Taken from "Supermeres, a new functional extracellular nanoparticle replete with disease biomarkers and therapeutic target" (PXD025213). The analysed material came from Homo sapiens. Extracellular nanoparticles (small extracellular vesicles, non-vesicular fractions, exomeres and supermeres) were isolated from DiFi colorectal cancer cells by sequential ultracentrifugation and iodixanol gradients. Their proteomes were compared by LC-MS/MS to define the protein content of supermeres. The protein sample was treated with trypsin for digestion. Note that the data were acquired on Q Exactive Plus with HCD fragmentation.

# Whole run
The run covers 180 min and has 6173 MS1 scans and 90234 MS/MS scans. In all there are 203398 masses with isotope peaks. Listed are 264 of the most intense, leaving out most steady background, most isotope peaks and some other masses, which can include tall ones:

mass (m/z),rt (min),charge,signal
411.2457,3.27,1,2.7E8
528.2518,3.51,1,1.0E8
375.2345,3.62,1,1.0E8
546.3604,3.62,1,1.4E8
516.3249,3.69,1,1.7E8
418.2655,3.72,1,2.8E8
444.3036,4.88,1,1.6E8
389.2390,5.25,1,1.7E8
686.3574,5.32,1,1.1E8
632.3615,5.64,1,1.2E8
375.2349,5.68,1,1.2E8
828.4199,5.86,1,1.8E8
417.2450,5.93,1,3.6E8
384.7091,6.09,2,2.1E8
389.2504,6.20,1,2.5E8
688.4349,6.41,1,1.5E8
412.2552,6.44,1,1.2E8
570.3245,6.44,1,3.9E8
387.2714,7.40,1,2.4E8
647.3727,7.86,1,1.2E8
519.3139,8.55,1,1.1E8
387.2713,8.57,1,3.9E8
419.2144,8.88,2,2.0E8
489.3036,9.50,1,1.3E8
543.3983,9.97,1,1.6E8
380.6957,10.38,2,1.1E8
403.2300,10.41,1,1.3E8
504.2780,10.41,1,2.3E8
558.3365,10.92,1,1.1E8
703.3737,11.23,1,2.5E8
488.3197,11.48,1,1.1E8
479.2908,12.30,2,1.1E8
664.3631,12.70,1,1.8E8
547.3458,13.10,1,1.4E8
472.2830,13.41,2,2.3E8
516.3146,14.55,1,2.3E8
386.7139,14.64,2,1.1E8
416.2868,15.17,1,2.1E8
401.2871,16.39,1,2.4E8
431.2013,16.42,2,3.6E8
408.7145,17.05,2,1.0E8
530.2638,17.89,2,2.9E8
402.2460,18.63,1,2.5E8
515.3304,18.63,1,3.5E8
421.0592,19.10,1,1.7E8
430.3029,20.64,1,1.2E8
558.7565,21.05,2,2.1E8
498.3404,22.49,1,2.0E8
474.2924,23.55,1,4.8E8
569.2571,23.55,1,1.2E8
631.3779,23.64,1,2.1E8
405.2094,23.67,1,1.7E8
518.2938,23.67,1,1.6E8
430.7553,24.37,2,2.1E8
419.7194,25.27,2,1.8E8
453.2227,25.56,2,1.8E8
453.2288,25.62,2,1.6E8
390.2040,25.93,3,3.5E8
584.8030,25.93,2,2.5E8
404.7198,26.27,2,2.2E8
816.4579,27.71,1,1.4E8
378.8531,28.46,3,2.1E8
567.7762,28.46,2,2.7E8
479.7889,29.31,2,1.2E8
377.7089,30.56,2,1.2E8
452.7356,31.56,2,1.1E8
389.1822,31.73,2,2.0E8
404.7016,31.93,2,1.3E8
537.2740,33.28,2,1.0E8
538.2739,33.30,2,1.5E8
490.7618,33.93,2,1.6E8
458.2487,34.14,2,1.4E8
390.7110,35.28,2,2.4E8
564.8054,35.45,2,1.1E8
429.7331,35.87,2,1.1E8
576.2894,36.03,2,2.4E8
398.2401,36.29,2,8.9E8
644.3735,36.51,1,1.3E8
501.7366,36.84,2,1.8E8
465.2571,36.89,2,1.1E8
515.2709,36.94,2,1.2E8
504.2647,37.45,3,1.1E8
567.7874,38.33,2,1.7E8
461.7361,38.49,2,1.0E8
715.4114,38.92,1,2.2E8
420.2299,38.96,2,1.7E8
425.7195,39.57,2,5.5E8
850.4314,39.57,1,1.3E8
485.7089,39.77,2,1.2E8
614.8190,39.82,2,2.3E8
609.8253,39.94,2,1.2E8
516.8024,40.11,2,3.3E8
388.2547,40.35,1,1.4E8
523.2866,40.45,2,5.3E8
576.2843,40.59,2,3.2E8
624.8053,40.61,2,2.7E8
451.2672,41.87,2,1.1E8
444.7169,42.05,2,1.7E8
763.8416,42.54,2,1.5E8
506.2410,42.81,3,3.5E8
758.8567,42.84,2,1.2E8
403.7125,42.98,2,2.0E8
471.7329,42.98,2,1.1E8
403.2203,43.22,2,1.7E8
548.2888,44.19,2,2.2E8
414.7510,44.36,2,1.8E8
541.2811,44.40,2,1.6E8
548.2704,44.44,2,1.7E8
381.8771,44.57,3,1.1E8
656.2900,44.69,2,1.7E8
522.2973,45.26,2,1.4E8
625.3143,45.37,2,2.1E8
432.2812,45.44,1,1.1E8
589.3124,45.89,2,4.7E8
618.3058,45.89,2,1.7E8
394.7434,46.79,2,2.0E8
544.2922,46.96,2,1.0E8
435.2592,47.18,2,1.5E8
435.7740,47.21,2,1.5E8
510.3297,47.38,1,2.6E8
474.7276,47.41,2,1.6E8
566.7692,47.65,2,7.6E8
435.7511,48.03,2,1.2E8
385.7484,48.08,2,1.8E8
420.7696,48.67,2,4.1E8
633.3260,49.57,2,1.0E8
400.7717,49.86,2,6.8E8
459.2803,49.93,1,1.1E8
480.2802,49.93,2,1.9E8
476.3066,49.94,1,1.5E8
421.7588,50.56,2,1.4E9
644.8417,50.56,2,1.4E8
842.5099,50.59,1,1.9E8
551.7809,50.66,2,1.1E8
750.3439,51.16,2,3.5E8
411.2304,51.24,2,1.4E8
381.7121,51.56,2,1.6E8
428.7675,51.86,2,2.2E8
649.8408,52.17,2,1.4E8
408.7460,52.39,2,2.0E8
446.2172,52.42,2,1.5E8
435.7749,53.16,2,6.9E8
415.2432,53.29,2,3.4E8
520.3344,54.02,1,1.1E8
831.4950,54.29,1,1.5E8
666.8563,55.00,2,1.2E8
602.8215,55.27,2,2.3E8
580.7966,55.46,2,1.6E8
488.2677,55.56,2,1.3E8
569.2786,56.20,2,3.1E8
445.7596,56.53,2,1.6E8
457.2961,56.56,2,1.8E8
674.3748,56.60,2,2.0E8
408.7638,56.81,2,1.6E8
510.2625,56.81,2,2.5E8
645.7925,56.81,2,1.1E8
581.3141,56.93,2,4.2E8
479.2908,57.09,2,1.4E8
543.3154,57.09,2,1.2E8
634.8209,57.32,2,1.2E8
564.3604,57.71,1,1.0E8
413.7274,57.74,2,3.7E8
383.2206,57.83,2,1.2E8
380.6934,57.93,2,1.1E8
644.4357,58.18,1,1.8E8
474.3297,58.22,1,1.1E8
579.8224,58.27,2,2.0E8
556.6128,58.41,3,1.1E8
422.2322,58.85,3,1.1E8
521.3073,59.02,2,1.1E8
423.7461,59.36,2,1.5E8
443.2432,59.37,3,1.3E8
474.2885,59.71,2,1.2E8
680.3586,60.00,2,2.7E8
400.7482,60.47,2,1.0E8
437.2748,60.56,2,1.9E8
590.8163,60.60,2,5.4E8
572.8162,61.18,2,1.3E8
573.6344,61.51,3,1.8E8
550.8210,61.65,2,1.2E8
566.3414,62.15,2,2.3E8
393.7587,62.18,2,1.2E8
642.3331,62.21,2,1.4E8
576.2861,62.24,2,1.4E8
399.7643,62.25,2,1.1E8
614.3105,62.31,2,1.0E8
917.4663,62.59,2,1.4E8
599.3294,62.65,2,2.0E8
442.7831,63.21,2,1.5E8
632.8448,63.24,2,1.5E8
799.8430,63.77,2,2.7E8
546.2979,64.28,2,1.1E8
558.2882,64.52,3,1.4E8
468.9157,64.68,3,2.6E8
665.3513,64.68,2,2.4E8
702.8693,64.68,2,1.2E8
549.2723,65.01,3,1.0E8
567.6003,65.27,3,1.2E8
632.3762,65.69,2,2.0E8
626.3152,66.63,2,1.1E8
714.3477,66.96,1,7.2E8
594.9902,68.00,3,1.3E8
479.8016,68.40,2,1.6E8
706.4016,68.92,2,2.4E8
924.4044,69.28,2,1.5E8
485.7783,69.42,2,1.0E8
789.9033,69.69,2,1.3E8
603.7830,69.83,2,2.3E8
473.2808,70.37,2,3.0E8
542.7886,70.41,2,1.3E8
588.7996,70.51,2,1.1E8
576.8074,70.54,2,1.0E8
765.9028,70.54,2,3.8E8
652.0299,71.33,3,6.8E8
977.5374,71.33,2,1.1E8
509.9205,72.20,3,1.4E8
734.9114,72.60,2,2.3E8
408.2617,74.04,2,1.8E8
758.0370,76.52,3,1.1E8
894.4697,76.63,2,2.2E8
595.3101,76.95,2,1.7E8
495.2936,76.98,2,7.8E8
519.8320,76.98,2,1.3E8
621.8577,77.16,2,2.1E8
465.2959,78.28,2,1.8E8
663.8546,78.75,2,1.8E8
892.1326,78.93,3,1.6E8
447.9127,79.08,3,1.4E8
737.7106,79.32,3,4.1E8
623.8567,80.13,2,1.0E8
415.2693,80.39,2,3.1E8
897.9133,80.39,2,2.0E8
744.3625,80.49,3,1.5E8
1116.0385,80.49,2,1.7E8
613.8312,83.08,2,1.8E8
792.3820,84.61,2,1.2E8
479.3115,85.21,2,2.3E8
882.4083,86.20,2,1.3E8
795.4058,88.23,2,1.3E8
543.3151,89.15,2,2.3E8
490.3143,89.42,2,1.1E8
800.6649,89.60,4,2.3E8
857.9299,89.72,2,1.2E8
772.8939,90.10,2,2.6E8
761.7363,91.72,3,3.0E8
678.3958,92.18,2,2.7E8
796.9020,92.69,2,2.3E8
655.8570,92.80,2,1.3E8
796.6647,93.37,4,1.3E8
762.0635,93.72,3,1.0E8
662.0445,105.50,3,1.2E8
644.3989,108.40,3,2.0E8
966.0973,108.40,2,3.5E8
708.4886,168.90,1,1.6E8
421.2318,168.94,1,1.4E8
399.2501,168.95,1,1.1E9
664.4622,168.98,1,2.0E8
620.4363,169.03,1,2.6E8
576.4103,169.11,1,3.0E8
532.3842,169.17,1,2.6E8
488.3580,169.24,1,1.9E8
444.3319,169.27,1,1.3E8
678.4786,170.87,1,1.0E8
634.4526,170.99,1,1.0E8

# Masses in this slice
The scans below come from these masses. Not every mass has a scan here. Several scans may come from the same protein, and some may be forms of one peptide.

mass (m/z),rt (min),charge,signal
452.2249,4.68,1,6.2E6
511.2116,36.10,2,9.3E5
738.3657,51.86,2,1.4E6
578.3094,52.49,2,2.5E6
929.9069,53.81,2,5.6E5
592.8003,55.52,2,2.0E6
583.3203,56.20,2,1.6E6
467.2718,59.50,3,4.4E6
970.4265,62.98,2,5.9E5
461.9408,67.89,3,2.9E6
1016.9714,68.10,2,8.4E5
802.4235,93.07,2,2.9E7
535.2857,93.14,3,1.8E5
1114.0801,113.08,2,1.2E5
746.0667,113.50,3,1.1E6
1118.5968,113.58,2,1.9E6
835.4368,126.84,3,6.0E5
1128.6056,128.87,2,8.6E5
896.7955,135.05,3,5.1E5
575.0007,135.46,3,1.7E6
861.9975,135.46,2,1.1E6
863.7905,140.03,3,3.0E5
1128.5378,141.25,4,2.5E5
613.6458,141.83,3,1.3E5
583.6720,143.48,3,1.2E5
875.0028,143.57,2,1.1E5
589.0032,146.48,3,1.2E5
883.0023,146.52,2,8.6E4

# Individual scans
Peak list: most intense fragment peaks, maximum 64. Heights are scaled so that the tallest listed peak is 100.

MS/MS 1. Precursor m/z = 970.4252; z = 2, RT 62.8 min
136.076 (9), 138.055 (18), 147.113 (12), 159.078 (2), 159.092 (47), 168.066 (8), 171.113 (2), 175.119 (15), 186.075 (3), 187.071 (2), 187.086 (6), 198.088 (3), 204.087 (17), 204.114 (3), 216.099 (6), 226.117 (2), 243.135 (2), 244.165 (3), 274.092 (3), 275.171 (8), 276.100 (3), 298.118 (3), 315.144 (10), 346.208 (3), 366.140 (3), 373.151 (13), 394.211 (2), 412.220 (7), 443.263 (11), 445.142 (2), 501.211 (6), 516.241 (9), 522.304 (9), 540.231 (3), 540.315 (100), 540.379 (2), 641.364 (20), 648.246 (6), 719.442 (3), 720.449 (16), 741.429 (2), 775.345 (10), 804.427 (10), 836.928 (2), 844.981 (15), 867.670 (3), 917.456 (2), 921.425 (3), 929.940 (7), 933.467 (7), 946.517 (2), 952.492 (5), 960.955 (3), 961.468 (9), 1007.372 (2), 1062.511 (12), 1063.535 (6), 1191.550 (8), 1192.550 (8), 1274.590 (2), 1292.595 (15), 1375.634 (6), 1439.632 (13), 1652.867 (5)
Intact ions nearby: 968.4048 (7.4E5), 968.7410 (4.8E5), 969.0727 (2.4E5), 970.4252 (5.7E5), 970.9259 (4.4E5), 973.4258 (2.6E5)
Proposed sequence: DAWQM[Oxidation]TEEEYTPPAGAK (prob. 99%)
From: Proteasome adapter and scaffold protein ECM29 (ECPAS, Q5VYK3)
Ion assignments: y6 540.315 | imm. W 159.092 | y7 641.364 | y12 1292.595 | b3 373.151 | y13 1439.632 | y10 1062.511 | y1 147.113 | y5 443.263 | y8 804.427 | internal WQ 315.144 | y14-H2O++ 775.345 | imm. Y 136.076 | y3 275.171 | y11 isotope 1192.550 | y11 1191.550 | y9 933.467 | b4 501.211 | y13-CH4SO 1375.634 | b5 648.246 | internal QM[Oxidation] 276.100 | y4 346.208 | b8 1007.372 | a2 159.078 | y12-H2O 1274.590 | b2 187.071 | internal PPAGA 394.211 | internal PAG 226.117

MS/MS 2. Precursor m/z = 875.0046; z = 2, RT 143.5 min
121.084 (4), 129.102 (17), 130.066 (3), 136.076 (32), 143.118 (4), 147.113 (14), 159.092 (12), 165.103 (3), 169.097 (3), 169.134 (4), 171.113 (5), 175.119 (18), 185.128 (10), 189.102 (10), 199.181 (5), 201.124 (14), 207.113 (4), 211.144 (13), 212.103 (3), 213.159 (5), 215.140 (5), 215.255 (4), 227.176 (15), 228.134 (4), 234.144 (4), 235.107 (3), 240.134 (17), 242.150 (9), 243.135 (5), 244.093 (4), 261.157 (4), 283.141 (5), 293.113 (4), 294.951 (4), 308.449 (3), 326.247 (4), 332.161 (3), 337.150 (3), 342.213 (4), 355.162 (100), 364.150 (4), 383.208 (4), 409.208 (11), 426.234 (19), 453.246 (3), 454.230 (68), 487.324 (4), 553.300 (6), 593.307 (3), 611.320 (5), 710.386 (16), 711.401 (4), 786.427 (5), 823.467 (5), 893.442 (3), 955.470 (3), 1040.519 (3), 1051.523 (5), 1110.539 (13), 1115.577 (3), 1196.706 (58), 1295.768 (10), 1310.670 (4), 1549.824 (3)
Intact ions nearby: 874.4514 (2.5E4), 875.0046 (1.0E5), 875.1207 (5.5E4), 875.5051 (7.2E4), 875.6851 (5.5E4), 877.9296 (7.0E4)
Proposed sequence: [Delta:H(2)C(2)]-VNDVVPWVLDVILNK (prob. 90%)
From: Proteasome adapter and scaffold protein ECM29 (ECPAS, Q5VYK3)
Ion assignments: b3 355.162 | b4 454.230 | y10 1196.706 | a4 426.234 | y1-H2O 129.102 | b2 240.134 | internal PWVLDV 710.386 | internal IL 227.176 | y1 147.113 | imm. W 159.092 | y11 1295.768 | b5 553.300 | internal IL-CO 199.181 | internal PWVLD 611.320 | internal VL 213.159 | internal VPW 383.208 | y2 261.157 | y4 487.324 | internal LN 228.134 | b3-H2O 337.150

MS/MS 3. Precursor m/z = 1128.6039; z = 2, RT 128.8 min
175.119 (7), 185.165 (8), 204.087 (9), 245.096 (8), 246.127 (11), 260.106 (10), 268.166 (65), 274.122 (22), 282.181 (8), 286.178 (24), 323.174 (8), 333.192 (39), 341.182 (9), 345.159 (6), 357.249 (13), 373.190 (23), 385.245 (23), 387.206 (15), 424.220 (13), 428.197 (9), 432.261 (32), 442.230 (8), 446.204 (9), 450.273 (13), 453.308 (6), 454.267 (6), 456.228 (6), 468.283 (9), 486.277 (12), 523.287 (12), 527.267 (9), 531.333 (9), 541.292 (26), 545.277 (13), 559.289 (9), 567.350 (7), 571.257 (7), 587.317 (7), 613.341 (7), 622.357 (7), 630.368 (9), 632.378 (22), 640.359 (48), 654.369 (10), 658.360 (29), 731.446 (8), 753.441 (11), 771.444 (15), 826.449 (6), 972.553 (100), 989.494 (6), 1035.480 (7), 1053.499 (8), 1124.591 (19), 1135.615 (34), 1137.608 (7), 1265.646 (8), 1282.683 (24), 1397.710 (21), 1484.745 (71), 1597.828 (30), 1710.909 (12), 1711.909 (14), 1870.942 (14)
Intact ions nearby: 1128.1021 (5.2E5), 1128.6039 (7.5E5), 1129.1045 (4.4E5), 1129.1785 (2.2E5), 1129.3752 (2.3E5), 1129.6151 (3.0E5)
Proposed sequence: no confident match

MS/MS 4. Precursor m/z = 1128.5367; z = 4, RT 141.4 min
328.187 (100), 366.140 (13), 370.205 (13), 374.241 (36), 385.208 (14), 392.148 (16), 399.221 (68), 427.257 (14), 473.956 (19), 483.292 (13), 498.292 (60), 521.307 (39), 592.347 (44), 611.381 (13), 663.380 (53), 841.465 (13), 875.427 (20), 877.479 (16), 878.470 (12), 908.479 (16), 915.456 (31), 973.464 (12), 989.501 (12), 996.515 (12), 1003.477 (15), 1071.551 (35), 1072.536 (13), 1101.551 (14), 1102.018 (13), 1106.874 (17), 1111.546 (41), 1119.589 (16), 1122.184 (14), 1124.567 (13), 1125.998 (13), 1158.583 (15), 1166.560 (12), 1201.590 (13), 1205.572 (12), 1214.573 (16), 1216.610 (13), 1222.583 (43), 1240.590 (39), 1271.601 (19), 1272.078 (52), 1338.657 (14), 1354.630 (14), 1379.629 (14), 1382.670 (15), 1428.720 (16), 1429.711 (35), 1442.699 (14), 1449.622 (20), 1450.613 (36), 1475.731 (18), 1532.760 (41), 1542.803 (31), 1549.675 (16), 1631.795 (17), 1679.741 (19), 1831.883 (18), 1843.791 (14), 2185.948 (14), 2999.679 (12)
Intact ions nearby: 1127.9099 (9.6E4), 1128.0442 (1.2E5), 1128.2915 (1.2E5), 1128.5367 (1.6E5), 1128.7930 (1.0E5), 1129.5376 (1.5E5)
Proposed sequence: LQIQC[Carbamidomethyl]VVEDDKVGTDMLEEQITAFEDYVQ[Deamidated]SM[Oxidation]DVAAFNKI at M+2 (prob. 75%); else LQIQC[Carbamidomethyl]VVEDDKVGTDMLEEQ[Deamidated]ITAFEDYVQSM[Oxidation]DVAAFNKI at M+2 (prob. 5%); else LQIQC[Carbamidomethyl]VVEDDKVGTDMLEEQITAFEDYVQSM[Oxidation]DVAAFNKI at M+3 (prob. 5%)
A deamidated peptide is hard to tell from a heavier isotope of the unmodified one.
From: Elongation factor 1-beta (EEF1B2, P24534)
Ion assignments (best match): internal VVE 328.187 | y6 663.380 | y5 592.347 | b21++ 1222.583 | y10 1111.546 | y4 521.307 | y11 1240.590 | y3 374.241 | internal FED 392.148 | y8 877.479 | b4 483.292 | b19++ 1102.018 | b7 841.465

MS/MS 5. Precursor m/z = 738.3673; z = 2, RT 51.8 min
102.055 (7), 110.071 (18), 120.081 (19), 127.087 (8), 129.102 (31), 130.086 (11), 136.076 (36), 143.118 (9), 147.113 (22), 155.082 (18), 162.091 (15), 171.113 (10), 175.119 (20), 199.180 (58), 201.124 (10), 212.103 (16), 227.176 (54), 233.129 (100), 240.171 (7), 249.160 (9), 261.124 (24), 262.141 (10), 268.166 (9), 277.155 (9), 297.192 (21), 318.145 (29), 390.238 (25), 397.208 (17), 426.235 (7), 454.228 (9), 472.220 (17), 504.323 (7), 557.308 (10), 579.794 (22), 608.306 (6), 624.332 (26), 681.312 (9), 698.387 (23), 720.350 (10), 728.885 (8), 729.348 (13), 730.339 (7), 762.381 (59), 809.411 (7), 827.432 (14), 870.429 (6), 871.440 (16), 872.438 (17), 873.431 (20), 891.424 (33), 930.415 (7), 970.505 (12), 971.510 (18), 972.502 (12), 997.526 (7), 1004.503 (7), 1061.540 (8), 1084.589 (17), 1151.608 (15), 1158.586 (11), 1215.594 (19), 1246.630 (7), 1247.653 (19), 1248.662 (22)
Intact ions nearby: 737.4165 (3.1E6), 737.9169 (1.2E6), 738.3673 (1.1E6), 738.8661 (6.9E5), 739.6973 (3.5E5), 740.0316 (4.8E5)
Proposed sequence: [Delta:H(2)C(2)]-AYGPGIEPTGNM[Oxidation]VK (prob. 80%); else something unlisted (prob. 20%)
From: Filamin-A (FLNA, P21333), if the peptide is right
Ion assignments: a2 233.129 | y7 762.381 | imm. Y 136.076 | y8 891.424 | y1-H2O 129.102 | b3 318.145 | b2 261.124 | y7-CH4SO 698.387 | y11++ 579.794 | y1 147.113 | y12 1215.594 | b5 472.220 | internal PGIE 397.208 | internal GPG 212.103 | y12-CH4SO 1151.608 | y1-NH3 130.086 | y11 1158.586 | internal PGI 268.166 | y10 1061.540 | imm. E 102.055 | y10-CH4SO 997.526 | y9 1004.503 | y12++ 608.306

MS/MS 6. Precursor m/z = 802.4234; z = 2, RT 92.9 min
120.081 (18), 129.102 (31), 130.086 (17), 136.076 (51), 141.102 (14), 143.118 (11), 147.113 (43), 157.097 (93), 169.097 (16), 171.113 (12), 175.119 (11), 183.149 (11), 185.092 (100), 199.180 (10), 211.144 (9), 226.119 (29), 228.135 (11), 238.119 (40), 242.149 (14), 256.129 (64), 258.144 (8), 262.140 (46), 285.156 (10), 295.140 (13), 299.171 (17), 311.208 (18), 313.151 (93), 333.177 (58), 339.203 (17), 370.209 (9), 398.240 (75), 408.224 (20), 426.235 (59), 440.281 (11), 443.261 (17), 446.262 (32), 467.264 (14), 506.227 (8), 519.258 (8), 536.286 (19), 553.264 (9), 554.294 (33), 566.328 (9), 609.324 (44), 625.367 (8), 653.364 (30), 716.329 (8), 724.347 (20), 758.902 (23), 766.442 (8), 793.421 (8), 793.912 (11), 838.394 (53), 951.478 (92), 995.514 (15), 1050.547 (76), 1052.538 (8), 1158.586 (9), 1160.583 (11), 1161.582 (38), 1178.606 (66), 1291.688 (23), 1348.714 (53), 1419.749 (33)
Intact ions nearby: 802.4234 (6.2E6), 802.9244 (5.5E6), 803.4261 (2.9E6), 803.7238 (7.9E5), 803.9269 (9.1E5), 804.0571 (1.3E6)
Proposed sequence: SPAGLQVLNDYLADK (prob. 99%)
From: Elongation factor 1-beta (EEF1B2, P24534)
Ion assignments: b2 185.092 | b4 313.151 | a2 157.097 | y8 951.478 | y9 1050.547 | a5 398.240 | y10 1178.606 | b3 256.129 | b5 426.235 | y3 333.177 | y12 1348.714 | y7 838.394 | imm. Y 136.076 | y2 262.140 | y5 609.324 | y1 147.113 | b3-H2O 238.119 | y10-NH3 1161.582 | b6 554.294 | y13 1419.749 | y4 446.262 | y1-H2O 129.102 | b7 653.364 | internal PAG 226.119 | y11 1291.688 | y14++ 758.902 | b5-H2O 408.224 | y6 724.347 | b6-H2O 536.286 | internal PAGL 339.203 | y1-NH3 130.086 | internal GLQ 299.171 | internal PA 169.097 | b10 995.514 | internal PA-CO 141.102 | internal LQ 242.149 | internal PAGLQ 467.264 | b4-H2O 295.140 | internal GL 171.113 | p-NH3++ 793.912 | internal GL-CO 143.118 | a3 228.135 | a4 285.156 | internal PAGLQV 566.328 | b11 1158.586 | internal AGLQ 370.209 | p-H2O++ 793.421 | b8 766.442 | a7 625.367 | internal LNDY 506.227

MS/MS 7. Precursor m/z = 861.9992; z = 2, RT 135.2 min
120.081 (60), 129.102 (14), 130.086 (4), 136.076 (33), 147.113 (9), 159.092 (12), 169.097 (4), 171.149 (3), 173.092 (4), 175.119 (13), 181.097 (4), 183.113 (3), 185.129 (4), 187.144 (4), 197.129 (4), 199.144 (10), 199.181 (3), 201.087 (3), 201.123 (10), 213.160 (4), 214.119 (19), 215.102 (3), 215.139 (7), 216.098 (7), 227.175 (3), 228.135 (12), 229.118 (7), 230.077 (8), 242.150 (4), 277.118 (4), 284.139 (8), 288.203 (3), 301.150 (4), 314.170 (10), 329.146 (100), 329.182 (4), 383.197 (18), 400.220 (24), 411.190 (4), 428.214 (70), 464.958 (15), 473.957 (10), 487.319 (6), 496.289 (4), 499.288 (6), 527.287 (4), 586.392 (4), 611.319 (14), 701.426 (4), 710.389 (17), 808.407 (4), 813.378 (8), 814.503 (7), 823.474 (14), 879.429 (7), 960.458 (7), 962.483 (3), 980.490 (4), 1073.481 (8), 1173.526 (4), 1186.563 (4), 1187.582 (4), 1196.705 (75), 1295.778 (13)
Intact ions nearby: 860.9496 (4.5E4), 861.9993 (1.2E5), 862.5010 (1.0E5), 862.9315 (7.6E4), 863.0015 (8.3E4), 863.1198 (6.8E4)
Relative to scan 2, this peptide measures about 26.01 Da lighter. Recurring here: scan 2's y1, y4, y10 and y11. Moved by the same mass: that scan's b2 to 214.119, b3 to 329.146, b4 to 428.214, b5 to 527.287.
Proposed sequence: VNDVVPWVLDVILNK (prob. 99%)
From: Proteasome adapter and scaffold protein ECM29 (ECPAS, Q5VYK3)
Ion assignments: b3 329.146 | y10 1196.705 | b4 428.214 | a4 400.220 | b2 214.119 | internal PWVLDV 710.389 | y1-H2O 129.102 | internal PWVLD 611.319 | y11 1295.778 | internal LN 228.135 | imm. W 159.092 | internal LD-CO 201.123 | internal VV 199.144 | internal DVV 314.170 | y1 147.113 | internal ND 230.077 | internal PW 284.139 | y7 814.503 | internal LD 229.118 | a5 499.288 | y4 487.319 | internal VL 213.160 | b4-NH3 411.190 | y5 586.392 | internal VP 197.129 | a3 301.150 | internal PWVL 496.289 | b5 527.287 | y1-NH3 130.086 | y6 701.426 | internal IL 227.175 | internal IL-CO 199.181 | internal VV-CO 171.149 | internal DV 215.102

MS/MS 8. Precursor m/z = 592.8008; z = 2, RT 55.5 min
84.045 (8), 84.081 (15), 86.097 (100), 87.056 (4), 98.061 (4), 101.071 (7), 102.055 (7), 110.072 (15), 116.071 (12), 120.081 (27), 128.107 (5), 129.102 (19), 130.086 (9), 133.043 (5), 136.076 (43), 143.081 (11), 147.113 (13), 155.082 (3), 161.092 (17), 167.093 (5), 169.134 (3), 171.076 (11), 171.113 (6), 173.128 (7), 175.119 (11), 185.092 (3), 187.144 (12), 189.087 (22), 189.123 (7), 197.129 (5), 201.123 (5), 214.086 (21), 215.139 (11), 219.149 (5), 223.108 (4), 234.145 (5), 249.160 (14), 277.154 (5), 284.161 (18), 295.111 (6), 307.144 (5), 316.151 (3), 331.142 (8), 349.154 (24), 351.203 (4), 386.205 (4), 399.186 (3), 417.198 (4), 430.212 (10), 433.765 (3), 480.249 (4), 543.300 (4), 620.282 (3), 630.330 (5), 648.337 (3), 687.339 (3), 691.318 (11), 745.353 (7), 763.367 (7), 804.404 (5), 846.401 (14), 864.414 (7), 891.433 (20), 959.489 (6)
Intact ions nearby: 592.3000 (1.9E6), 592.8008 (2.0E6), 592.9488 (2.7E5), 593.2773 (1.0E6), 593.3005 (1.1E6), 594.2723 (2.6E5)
Proposed sequence: not identified

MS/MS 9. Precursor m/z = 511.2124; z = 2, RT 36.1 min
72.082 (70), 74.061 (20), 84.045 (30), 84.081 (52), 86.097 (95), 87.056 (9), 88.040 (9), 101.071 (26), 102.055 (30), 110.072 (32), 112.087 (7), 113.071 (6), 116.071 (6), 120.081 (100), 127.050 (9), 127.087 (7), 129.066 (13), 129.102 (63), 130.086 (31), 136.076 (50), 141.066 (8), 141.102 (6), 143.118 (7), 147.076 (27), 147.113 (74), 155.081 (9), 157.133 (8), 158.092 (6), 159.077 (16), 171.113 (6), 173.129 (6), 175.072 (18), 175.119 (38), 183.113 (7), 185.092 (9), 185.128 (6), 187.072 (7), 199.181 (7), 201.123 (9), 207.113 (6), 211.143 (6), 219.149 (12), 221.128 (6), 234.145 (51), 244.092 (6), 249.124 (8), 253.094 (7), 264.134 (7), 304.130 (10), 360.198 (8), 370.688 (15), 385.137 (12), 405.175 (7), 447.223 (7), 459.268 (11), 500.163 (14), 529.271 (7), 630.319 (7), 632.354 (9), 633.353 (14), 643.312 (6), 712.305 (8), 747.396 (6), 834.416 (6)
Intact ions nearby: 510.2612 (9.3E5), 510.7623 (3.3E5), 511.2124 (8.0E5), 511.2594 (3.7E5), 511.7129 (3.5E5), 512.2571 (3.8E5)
Proposed sequence: SSFTVDC[Trioxidation]SK (prob. 90%)
From: Filamin-A (FLNA, P21333)
Ion assignments: imm. F 120.081 | y1 147.113 | imm. V 72.082 | y1-H2O 129.102 | imm. K-NH3 84.081 | y2 234.145 | y1-NH3 130.086 | a2 147.076 | imm. T 74.061 | b2 175.072 | y4 500.163 | y3 385.137 | b3-H2O 304.130 | imm. D 88.040 | b4-H2O 405.175

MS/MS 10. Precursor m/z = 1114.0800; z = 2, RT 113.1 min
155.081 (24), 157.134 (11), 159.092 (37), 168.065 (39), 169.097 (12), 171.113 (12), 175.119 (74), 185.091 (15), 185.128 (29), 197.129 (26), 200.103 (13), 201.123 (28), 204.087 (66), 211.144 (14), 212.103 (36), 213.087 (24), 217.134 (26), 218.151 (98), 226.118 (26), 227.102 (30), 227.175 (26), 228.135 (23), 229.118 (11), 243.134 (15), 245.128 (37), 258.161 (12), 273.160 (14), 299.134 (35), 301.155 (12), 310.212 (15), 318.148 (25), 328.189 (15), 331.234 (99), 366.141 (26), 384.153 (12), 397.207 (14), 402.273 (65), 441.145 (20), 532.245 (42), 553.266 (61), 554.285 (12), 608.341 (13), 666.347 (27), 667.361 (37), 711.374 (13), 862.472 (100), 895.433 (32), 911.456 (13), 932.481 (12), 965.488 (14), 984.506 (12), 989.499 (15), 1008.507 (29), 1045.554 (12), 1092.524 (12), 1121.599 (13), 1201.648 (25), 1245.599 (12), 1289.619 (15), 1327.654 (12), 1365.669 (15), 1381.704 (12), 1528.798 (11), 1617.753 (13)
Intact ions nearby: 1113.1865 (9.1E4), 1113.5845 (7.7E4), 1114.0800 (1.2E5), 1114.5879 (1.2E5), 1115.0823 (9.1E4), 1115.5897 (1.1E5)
Proposed sequence: WVDPNSPVLLEDPVLC[Trioxidation]ALAK (prob. 40%); else something unlisted (prob. 60%)
From: Aldo-keto reductase family 1 member C3 (AKR1C3, P42330) (or a close relative), if the peptide is right
Ion assignments: y8 862.472 | y3 331.234 | y2 218.151 | y4 402.273 | y5 553.266 | internal PVLC[Trioxidation]A 532.245 | imm. W 159.092 | internal PNS 299.134 | b8 895.433 | b9 1008.507 | y2-NH3 201.123 | y6 666.347 | internal PVL 310.212 | b12 1365.669 | b10 1121.599 | internal PNSPVL 608.341 | a2 258.161

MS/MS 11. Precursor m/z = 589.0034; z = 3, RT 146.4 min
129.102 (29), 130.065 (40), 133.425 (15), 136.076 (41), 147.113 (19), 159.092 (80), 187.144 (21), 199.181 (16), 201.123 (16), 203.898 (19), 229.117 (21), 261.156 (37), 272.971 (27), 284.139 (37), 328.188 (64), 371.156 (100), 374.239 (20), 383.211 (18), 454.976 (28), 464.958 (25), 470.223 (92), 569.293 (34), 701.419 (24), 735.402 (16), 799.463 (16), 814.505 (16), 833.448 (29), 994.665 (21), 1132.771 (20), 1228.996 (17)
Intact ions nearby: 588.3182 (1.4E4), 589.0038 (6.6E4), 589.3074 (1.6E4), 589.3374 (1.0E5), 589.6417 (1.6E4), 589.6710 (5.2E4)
Relative to scan 7, this peptide measures about 42.00 Da heavier. The peaks in common include scan 7's y1, y6 and y7. Shifted by that mass: that scan's b3 to 371.156, b4 to 470.223, b5 to 569.293.
Proposed sequence: [Acetyl]-VNDVVPWVLDVILNK (prob. 90%)
From: Proteasome adapter and scaffold protein ECM29 (ECPAS, Q5VYK3)
Ion assignments: b3 371.156 | b4 470.223 | imm. W 159.092 | internal VLD 328.188 | internal PW 284.139 | y2 261.156 | b5 569.293 | y1-H2O 129.102 | y6 701.419 | internal LD 229.117 | y3 374.239 | y1 147.113 | internal LD-CO 201.123 | y7 814.505

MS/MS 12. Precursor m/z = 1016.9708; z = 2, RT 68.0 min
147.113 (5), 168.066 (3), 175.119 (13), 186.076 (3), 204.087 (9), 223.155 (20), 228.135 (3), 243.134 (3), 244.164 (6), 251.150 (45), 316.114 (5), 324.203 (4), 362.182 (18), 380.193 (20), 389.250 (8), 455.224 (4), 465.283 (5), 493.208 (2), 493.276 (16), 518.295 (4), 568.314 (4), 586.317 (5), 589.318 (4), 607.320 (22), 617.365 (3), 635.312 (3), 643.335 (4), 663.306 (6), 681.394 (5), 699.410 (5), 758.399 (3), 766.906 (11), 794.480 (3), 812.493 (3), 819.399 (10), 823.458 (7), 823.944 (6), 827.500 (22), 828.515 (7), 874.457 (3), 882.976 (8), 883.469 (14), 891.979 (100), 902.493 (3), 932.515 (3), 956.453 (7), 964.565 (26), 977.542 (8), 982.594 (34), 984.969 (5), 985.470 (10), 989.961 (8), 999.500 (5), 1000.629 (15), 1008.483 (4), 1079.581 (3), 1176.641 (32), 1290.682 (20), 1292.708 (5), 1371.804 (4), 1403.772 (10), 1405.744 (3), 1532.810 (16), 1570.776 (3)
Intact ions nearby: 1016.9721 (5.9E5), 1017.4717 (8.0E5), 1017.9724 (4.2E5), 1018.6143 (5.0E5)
Proposed sequence: DAEM[Oxidation]PATEKDLAEDAPWK (prob. 60%); else something unlisted (prob. 40%)
From: Filamin-A (FLNA, P21333), if the peptide is right
Ion assignments: p-CH4SO++ isotope 985.470 | b3 316.114 | p-CH4SO++ 984.969 | y1 147.113 | y14 1570.776

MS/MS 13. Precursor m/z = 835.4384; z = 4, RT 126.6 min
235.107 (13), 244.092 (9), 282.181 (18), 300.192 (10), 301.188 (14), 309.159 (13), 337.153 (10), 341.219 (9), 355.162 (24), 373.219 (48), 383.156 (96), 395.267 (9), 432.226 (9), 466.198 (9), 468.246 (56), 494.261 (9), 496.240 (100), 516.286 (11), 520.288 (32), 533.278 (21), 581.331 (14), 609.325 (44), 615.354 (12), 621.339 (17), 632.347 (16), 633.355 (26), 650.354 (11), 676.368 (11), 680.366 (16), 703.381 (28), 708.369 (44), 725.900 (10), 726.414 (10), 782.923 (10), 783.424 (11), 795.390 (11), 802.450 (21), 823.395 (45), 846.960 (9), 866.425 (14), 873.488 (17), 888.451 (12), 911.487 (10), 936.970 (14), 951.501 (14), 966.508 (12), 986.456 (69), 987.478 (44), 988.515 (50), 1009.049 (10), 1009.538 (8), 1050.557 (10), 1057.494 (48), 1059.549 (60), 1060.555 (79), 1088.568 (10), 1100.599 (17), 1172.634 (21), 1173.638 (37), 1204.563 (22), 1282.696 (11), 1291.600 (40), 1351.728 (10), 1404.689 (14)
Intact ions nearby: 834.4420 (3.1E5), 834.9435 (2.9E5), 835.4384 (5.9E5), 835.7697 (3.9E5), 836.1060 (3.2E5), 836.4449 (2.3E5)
Proposed sequence: GLGLVYELGNEQDQQELVSTLVETLM[Oxidation]TGKR at M+2 (prob. 45%); else GLGLVYELGN[Deamidated]EQDQQELVSTLVETLM[Oxidation]TGKR at M+1 (prob. 5%); else GLGLVYELGNEQDQQ[Deamidated]ELVSTLVETLM[Oxidation]TGKR at M+1 (prob. 5%); else something unlisted (prob. 45%)
A deamidated peptide is hard to tell from a heavier isotope of the unmodified one.
From: Proteasome adapter and scaffold protein ECM29 (ECPAS, Q5VYK3), if the peptide is right
Ion assignments (best match): y6-H2O 703.381 | y8 951.501 | y17-NH3++ 966.508 | y17+++ 650.354 | y12++ 676.368 | y12 1351.728 | y9 1050.557 | y13++ 725.900 | y15++ 846.960 | b4 341.219

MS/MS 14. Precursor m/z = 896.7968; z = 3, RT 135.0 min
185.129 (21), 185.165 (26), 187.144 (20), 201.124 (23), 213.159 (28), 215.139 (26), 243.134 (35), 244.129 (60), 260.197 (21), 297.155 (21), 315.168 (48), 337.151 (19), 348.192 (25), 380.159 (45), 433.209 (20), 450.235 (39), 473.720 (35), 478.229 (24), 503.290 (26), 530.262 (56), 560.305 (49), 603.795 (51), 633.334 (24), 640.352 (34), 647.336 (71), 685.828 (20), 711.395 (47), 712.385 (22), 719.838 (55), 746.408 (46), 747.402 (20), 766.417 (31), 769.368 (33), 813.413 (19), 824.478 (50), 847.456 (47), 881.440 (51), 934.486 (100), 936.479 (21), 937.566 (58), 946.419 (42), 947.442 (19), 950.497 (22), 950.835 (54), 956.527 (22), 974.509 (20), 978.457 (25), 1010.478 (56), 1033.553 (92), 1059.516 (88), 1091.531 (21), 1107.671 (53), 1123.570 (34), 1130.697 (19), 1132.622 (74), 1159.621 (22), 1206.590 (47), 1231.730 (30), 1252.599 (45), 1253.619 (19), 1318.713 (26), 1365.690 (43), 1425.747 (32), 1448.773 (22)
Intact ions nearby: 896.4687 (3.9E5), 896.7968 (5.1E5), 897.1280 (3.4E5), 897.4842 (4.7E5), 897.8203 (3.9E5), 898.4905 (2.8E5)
Proposed sequence: EEM[Oxidation]RELAALFYSVVVSTVSGNELK at M+1 (prob. 99%)
From: Proteasome adapter and scaffold protein ECM29 (ECPAS, Q5VYK3)
Ion assignments: y9 934.486 | y10 1033.553 | b9 1059.516 | y11 1132.622 | y6 647.336 | internal VSG 244.129 | b9++ 530.262 | b12-H2O++ 719.838 | b10++ 603.795 | y5 560.305 | y6-H2O++ 315.168 | b10 1206.590 | y8 847.456 | y7 746.408 | internal EL 243.134 | b8++ 473.720 | b13-H2O++ 769.368 | internal EL-CO 215.139 | y13 1318.713 | y4 503.290 | internal TV 201.124 | internal LA 185.129 | y2 260.197

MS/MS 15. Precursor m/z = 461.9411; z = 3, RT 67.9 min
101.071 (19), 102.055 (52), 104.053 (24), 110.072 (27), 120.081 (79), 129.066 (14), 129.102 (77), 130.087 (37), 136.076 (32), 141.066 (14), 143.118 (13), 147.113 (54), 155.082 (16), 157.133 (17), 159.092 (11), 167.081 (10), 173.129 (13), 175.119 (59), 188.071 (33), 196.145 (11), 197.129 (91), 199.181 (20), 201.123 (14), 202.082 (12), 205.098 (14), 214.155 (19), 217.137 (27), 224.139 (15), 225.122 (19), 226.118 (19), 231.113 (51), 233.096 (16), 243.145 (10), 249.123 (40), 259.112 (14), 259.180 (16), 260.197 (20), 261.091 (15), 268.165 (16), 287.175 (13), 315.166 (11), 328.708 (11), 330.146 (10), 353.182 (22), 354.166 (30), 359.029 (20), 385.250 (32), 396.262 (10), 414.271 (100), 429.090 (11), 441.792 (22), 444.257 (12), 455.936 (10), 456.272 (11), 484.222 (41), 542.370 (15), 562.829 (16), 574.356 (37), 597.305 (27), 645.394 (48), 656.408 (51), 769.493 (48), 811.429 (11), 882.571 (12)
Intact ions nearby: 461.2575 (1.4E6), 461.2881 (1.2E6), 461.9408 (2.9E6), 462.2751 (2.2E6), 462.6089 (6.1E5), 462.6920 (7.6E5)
Proposed sequence: QLEMILNKPGLK (prob. 99%)
From: Aldo-keto reductase family 1 member C3 (AKR1C3, P42330) (or a close relative)
Ion assignments: y4 414.271 | y1-H2O 129.102 | y1 147.113 | imm. E 102.055 | y6 656.408 | y7 769.493 | b4-H2O 484.222 | y1-NH3 130.087 | y7++ 385.250 | b3-NH3 354.166 | b5-H2O 597.305 | imm. M 104.053 | b3-H2O 353.182 | y8++ 441.792 | y2 260.197 | a2 214.155 | b2-NH3 225.122 | a1 101.071 | y10-H2O++ 562.829 | internal PGL 268.165 | y5 542.370 | b2-H2O 224.139 | y8 882.571 | y6++ 328.708 | p-H2O+++ isotope 456.272 | y4-H2O 396.262 | p-H2O+++ 455.936

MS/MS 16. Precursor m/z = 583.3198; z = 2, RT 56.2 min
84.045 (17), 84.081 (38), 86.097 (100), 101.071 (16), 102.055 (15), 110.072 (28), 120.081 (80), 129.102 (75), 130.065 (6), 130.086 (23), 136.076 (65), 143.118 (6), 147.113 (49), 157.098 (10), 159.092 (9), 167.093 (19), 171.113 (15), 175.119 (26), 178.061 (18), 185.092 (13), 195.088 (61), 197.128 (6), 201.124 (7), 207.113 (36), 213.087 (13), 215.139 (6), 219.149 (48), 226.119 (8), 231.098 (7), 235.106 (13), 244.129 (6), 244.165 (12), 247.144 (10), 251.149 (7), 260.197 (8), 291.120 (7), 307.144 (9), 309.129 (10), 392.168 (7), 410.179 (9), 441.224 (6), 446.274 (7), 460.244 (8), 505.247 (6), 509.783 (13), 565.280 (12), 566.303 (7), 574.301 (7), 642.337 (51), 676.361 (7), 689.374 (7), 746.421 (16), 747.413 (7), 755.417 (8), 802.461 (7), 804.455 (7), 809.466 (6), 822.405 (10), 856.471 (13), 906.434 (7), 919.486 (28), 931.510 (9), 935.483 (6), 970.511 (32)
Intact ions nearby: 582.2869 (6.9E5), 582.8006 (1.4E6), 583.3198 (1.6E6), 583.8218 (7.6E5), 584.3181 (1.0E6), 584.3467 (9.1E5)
Proposed sequence: FVDKTEWIK (prob. 99%)
From: Proteasome adapter and scaffold protein ECM29 (ECPAS, Q5VYK3)
Ion assignments: imm. L/I 86.097 | imm. F 120.081 | y1-H2O 129.102 | y1 147.113 | a2 219.149 | imm. K-NH3 84.081 | y7 919.486 | y1-NH3 130.086 | imm. E-H2O 84.045 | imm. E 102.055 | y8++ 509.783 | b2 247.144 | imm. W 159.092 | y7++ 460.244 | y2 260.197 | y6 804.455 | p-H2O++ 574.301 | b7 906.434 | y3 446.274 | y5 676.361

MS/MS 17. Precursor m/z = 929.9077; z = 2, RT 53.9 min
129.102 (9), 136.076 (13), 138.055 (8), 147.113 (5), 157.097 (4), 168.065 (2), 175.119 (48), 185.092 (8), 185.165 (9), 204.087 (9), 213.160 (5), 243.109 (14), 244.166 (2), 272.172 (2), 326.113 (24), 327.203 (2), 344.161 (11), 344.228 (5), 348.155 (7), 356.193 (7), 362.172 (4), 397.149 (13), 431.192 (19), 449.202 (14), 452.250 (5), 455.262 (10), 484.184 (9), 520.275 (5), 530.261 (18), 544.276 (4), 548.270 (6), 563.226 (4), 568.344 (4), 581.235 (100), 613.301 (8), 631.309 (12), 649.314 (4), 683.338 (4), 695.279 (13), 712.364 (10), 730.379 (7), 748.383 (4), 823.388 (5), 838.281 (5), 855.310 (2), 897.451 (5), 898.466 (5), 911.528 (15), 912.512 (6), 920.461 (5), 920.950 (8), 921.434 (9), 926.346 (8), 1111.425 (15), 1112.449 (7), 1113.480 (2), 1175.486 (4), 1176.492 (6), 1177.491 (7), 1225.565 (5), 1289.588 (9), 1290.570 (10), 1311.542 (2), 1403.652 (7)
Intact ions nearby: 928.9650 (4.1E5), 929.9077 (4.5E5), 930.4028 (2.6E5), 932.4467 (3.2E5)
Proposed sequence: SPYTVTVGQAC[Carbamidomethyl]NPSAC[Trioxidation]R (prob. 90%)
From: Filamin-A (FLNA, P21333)
Ion assignments: y5 581.235 | y1 175.119 | y2 326.113 | b4-H2O 431.192 | b5-H2O 530.261 | y10 1111.425 | b4 449.202 | imm. Y 136.076 | y3 397.149 | y6 695.279 | b6-H2O 631.309 | internal PYT-H2O 344.161 | y4 484.184 | b2 185.092 | y8 926.346 | internal VGQA 356.193 | b3 348.155 | b7-H2O 730.379 | b5 548.270 | y7-NH3 838.281 | a5 520.275 | b6 649.314 | y5-H2O 563.226 | internal PYT 362.172 | b7 748.383 | a2 157.097 | y12 1311.542 | y7 855.310

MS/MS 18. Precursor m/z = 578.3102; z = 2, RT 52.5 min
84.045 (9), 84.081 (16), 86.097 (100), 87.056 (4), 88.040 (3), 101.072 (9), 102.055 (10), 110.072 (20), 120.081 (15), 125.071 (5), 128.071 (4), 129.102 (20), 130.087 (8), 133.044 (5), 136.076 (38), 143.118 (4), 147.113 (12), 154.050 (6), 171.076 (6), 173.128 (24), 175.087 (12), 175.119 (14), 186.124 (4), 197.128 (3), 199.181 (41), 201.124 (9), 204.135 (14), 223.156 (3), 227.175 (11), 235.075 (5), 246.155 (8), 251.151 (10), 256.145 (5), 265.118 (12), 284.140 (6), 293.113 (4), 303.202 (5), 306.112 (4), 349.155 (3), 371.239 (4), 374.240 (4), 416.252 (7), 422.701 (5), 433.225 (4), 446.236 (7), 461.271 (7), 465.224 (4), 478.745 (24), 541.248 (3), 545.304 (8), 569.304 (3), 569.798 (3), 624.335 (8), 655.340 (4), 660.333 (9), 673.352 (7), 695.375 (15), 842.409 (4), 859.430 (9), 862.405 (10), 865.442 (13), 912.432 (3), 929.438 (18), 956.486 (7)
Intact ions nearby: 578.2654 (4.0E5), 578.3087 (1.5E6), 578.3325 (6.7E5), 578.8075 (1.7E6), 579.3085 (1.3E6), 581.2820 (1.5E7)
Proposed sequence: LLSM[Oxidation]AYSAVGK (prob. 99%)
From: Proteasome adapter and scaffold protein ECM29 (ECPAS, Q5VYK3)
Ion assignments: imm. L/I 86.097 | a2 199.181 | imm. Y 136.076 | internal LS-CO 173.128 | y1-H2O 129.102 | y9 929.438 | imm. K-NH3 84.081 | y7 695.375 | y2 204.135 | y9-CH4SO 865.442 | y1 147.113 | b2 227.175 | internal LS 201.124 | y1-NH3 130.087 | y6 624.335 | y5 461.271 | internal SM[Oxidation] 235.075 | y3 303.202 | y9-CH4SO++ 433.225 | y8 842.409 | y4 374.240 | internal SM[Oxidation]A 306.112 | y9++ 465.224 | y2-H2O 186.124 | p-H2O++ 569.304 | p-NH3++ 569.798

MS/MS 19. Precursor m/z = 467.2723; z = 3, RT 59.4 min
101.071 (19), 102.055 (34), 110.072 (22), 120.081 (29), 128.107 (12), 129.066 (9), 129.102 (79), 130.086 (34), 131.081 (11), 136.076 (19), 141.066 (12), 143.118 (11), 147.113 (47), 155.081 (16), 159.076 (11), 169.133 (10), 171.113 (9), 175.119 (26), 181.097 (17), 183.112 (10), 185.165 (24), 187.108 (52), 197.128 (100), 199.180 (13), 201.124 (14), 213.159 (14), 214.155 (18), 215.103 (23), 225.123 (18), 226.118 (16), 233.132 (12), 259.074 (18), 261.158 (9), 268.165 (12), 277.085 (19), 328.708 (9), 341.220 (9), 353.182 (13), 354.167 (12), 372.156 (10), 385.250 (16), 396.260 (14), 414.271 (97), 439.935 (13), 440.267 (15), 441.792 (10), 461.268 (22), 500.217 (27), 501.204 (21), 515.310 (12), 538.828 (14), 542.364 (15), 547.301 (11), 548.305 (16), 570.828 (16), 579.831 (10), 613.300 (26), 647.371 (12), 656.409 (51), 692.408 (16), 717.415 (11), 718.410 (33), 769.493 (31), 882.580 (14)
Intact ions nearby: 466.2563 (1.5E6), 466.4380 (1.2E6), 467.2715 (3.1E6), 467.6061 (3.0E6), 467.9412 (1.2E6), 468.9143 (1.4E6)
Compared with scan 15, the neutral mass is about 15.99 Da heavier. Shared peaks include that scan's y4, y5, y6, y6++, y7, y7++, y8 and y8++.
Proposed sequence: QLEM[Oxidation]ILNKPGLK (prob. 99%)
From: Aldo-keto reductase family 1 member C3 (AKR1C3, P42330) (or a close relative)
Ion assignments: y4 414.271 | y1-H2O 129.102 | y6 656.409 | y1 147.113 | y1-NH3 130.086 | imm. E 102.055 | y7 769.493 | b4-H2O 500.217 | b5-H2O 613.300 | p-H2O+++ 461.268 | b4-NH3 501.204 | a1 101.071 | a2 214.155 | b2-NH3 225.123 | y7++ 385.250 | y10-H2O++ 570.828 | y5 542.364 | y8 882.580 | y4-H2O 396.260 | b3-H2O 353.182 | b3-NH3 354.167 | y9++ 515.310 | internal PGL 268.165 | y10++ 579.831 | y8++ 441.792 | internal ILN 341.220 | y6++ 328.708

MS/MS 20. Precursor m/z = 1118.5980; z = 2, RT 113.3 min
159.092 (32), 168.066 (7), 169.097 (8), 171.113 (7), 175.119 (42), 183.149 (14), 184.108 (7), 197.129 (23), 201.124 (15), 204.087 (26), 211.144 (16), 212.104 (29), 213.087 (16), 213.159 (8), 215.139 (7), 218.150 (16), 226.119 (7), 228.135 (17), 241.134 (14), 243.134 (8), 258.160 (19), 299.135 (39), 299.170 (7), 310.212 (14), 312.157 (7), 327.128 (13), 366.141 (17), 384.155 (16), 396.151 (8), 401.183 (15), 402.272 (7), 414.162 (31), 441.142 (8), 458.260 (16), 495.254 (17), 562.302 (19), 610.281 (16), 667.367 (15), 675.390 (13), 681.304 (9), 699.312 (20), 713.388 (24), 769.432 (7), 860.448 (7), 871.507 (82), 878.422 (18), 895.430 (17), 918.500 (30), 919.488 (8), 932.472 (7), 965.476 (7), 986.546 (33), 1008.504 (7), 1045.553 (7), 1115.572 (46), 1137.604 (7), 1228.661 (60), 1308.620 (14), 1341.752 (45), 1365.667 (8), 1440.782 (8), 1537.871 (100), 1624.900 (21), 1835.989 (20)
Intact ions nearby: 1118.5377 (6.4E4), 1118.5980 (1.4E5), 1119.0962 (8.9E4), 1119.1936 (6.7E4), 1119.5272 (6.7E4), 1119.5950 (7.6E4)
Proposed sequence: WVDPNSPVLLEDPVLC[Carbamidomethyl]ALAK (prob. 99%)
From: Aldo-keto reductase family 1 member C3 (AKR1C3, P42330) (or a close relative)
Ion assignments: y14 1537.871 | y8 871.507 | y11 1228.661 | y10 1115.572 | y12 1341.752 | internal PNS 299.135 | y9 986.546 | imm. W 159.092 | internal DPNS 414.162 | y17++ 918.500 | internal PN 212.104 | internal PV 197.129 | y15 1624.900 | y17 1835.989 | b6 699.312 | y5 562.302 | a2 258.160 | internal PNSPV 495.254 | b8 895.430 | internal DP 213.087 | y2 218.150 | internal PVLLED 667.367 | b3 401.183 | y2-NH3 201.124 | internal PVL 310.212 | internal DPN 327.128 | y6 675.390 | b6-H2O 681.304 | b12 1365.667 | internal LE 243.134 | internal VL 213.159 | internal LE-CO 215.139 | y4 402.272 | internal PN-CO 184.108 | y14++ 769.432 | b9 1008.504 | internal VDP 312.157

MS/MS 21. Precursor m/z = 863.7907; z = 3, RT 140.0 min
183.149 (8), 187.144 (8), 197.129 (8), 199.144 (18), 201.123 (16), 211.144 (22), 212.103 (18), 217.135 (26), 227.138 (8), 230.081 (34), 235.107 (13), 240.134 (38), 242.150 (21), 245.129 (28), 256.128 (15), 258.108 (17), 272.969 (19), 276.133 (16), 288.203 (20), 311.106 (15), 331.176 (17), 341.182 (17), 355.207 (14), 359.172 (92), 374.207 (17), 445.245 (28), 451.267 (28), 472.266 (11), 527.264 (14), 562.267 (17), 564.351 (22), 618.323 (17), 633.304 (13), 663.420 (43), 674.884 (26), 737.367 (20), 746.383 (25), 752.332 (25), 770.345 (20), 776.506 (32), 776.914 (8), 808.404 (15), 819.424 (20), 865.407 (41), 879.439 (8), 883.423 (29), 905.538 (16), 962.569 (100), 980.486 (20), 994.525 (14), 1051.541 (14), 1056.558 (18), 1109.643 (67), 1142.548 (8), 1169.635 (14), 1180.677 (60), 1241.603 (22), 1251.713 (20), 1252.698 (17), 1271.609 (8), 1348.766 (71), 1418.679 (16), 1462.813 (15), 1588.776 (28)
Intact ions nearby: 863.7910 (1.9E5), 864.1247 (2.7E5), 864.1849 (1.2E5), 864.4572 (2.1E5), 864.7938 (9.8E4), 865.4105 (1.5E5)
Proposed sequence: YM[Oxidation]TGTTVLPFNPAAFGEIVLYLR (prob. 99%)
From: Proteasome adapter and scaffold protein ECM29 (ECPAS, Q5VYK3)
Ion assignments: y8 962.569 | internal PFN 359.172 | y12 1348.766 | y9 1109.643 | y10 1180.677 | y5 663.420 | b8-H2O 865.407 | internal PAA 240.134 | y6 776.506 | b8 883.423 | internal PF 245.129 | y3 451.267 | y12++ 674.884 | internal PF-CO 217.135 | b7-H2O 752.332 | internal LP 211.144 | y4 564.351 | b11 1241.603 | y11 1251.713 | b7 770.345 | b8-CH4SO 819.424 | b9 980.486 | y2 288.203 | internal NP 212.103 | internal AFG 276.133 | y7 905.538 | internal TV 201.123 | b2 311.106 | y13 1462.813 | internal PFNPA 527.264 | internal LP-CO 183.149

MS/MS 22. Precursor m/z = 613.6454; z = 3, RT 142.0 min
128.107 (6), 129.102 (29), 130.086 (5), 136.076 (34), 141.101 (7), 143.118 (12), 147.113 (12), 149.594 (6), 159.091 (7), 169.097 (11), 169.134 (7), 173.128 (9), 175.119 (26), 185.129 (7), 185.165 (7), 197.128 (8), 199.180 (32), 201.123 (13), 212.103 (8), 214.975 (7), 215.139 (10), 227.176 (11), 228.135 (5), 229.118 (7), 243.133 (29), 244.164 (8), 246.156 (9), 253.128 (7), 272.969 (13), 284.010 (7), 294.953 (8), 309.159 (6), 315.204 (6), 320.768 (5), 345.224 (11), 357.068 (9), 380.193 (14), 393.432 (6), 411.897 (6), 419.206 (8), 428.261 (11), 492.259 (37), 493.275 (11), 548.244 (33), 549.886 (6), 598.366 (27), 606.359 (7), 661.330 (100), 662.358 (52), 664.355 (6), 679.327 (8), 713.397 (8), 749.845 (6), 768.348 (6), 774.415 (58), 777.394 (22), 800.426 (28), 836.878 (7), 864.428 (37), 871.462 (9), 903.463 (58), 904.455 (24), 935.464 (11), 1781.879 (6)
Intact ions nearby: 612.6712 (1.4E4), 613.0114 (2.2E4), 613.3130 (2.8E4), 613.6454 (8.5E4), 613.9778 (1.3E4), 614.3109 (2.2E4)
Proposed sequence: no peptide assigned
Several fragments fit a peptide of similar m/z: RFDEILEASDGIM[Oxidation]VAR, charge 3, m/z 613.31; its peaks: y1 175.119 | y2 246.156 | y3 345.224 | b3 419.206 | y4 492.259 | b4 548.244 | b5 661.330 | b6 774.415 | y7 777.394 | y8 864.428 | b7 903.463 | y9 935.464

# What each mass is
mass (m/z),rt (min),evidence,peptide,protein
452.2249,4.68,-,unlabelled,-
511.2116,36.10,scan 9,SSFTVDC[Trioxidation]SK,FLNA
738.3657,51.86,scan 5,[Delta:H(2)C(2)]-AYGPGIEPTGNM[Oxidation]VK (uncertain),"FLNA, if the peptide is right"
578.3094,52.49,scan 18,LLSM[Oxidation]AYSAVGK,ECPAS
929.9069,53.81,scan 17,SPYTVTVGQAC[Carbamidomethyl]NPSAC[Trioxidation]R,FLNA
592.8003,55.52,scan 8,unlabelled,-
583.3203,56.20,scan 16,FVDKTEWIK,ECPAS
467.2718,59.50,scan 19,QLEM[Oxidation]ILNKPGLK,AKR1C3 (or a close relative)
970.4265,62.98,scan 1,DAWQM[Oxidation]TEEEYTPPAGAK,ECPAS
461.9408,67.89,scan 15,QLEMILNKPGLK,AKR1C3 (or a close relative)
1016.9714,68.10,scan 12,DAEM[Oxidation]PATEKDLAEDAPWK (uncertain),"FLNA, if the peptide is right"
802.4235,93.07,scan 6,SPAGLQVLNDYLADK,EEF1B2
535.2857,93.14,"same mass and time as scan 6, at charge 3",SPAGLQVLNDYLADK,EEF1B2
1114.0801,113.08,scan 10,WVDPNSPVLLEDPVLC[Trioxidation]ALAK (only a guess),"AKR1C3 (or a close relative), if the peptide is right"
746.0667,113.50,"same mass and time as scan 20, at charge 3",WVDPNSPVLLEDPVLC[Carbamidomethyl]ALAK,AKR1C3 (or a close relative)
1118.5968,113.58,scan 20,WVDPNSPVLLEDPVLC[Carbamidomethyl]ALAK,AKR1C3 (or a close relative)
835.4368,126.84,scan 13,GLGLVYELGNEQDQQELVSTLVETLM[Oxidation]TGKR at M+2 (only a guess),"ECPAS, if the peptide is right"
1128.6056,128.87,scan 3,unlabelled,-
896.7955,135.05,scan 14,EEM[Oxidation]RELAALFYSVVVSTVSGNELK at M+1,ECPAS
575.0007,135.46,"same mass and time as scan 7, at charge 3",VNDVVPWVLDVILNK,ECPAS
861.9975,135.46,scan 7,VNDVVPWVLDVILNK,ECPAS
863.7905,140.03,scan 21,YM[Oxidation]TGTTVLPFNPAAFGEIVLYLR,ECPAS
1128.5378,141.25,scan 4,LQIQC[Carbamidomethyl]VVEDDKVGTDMLEEQITAFEDYVQ[Deamidated]SM[Oxidation]DVAAFNKI at M+2 (uncertain),EEF1B2
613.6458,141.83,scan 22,unlabelled,-
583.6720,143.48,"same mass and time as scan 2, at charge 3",[Delta:H(2)C(2)]-VNDVVPWVLDVILNK,ECPAS
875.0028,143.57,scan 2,[Delta:H(2)C(2)]-VNDVVPWVLDVILNK,ECPAS
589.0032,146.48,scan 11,[Acetyl]-VNDVVPWVLDVILNK,ECPAS
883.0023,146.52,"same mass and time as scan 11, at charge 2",[Acetyl]-VNDVVPWVLDVILNK,ECPAS

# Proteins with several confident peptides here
- Scans 1, 2, 7, 11, 14, 16, 18 and 21: 6 peptides of Proteasome adapter and scaffold protein ECM29 (ECPAS, Q5VYK3). These scans cover residues 415-425, 578-600, 691-699, 707-730 and 918-949 of its 1845 residues. Scan 13 may belong here too.
- Scans 4 and 6: 2 peptides of Elongation factor 1-beta (EEF1B2, P24534). These scans cover residues 8-22 and 187-225 of its 225 residues.
- Scans 9 and 17: 2 peptides of Filamin-A (FLNA, P21333). These scans cover residues 468-484 and 2576-2584 of its 2647 residues. Scans 5 and 12 may belong here too.
- Scans 15, 19 and 20: 2 peptides of Aldo-keto reductase family 1 member C3 (AKR1C3, P42330). These scans cover residues 172-183 and 227-246 of its 323 residues. Each could also come from a close relative. Scan 10 may belong here too.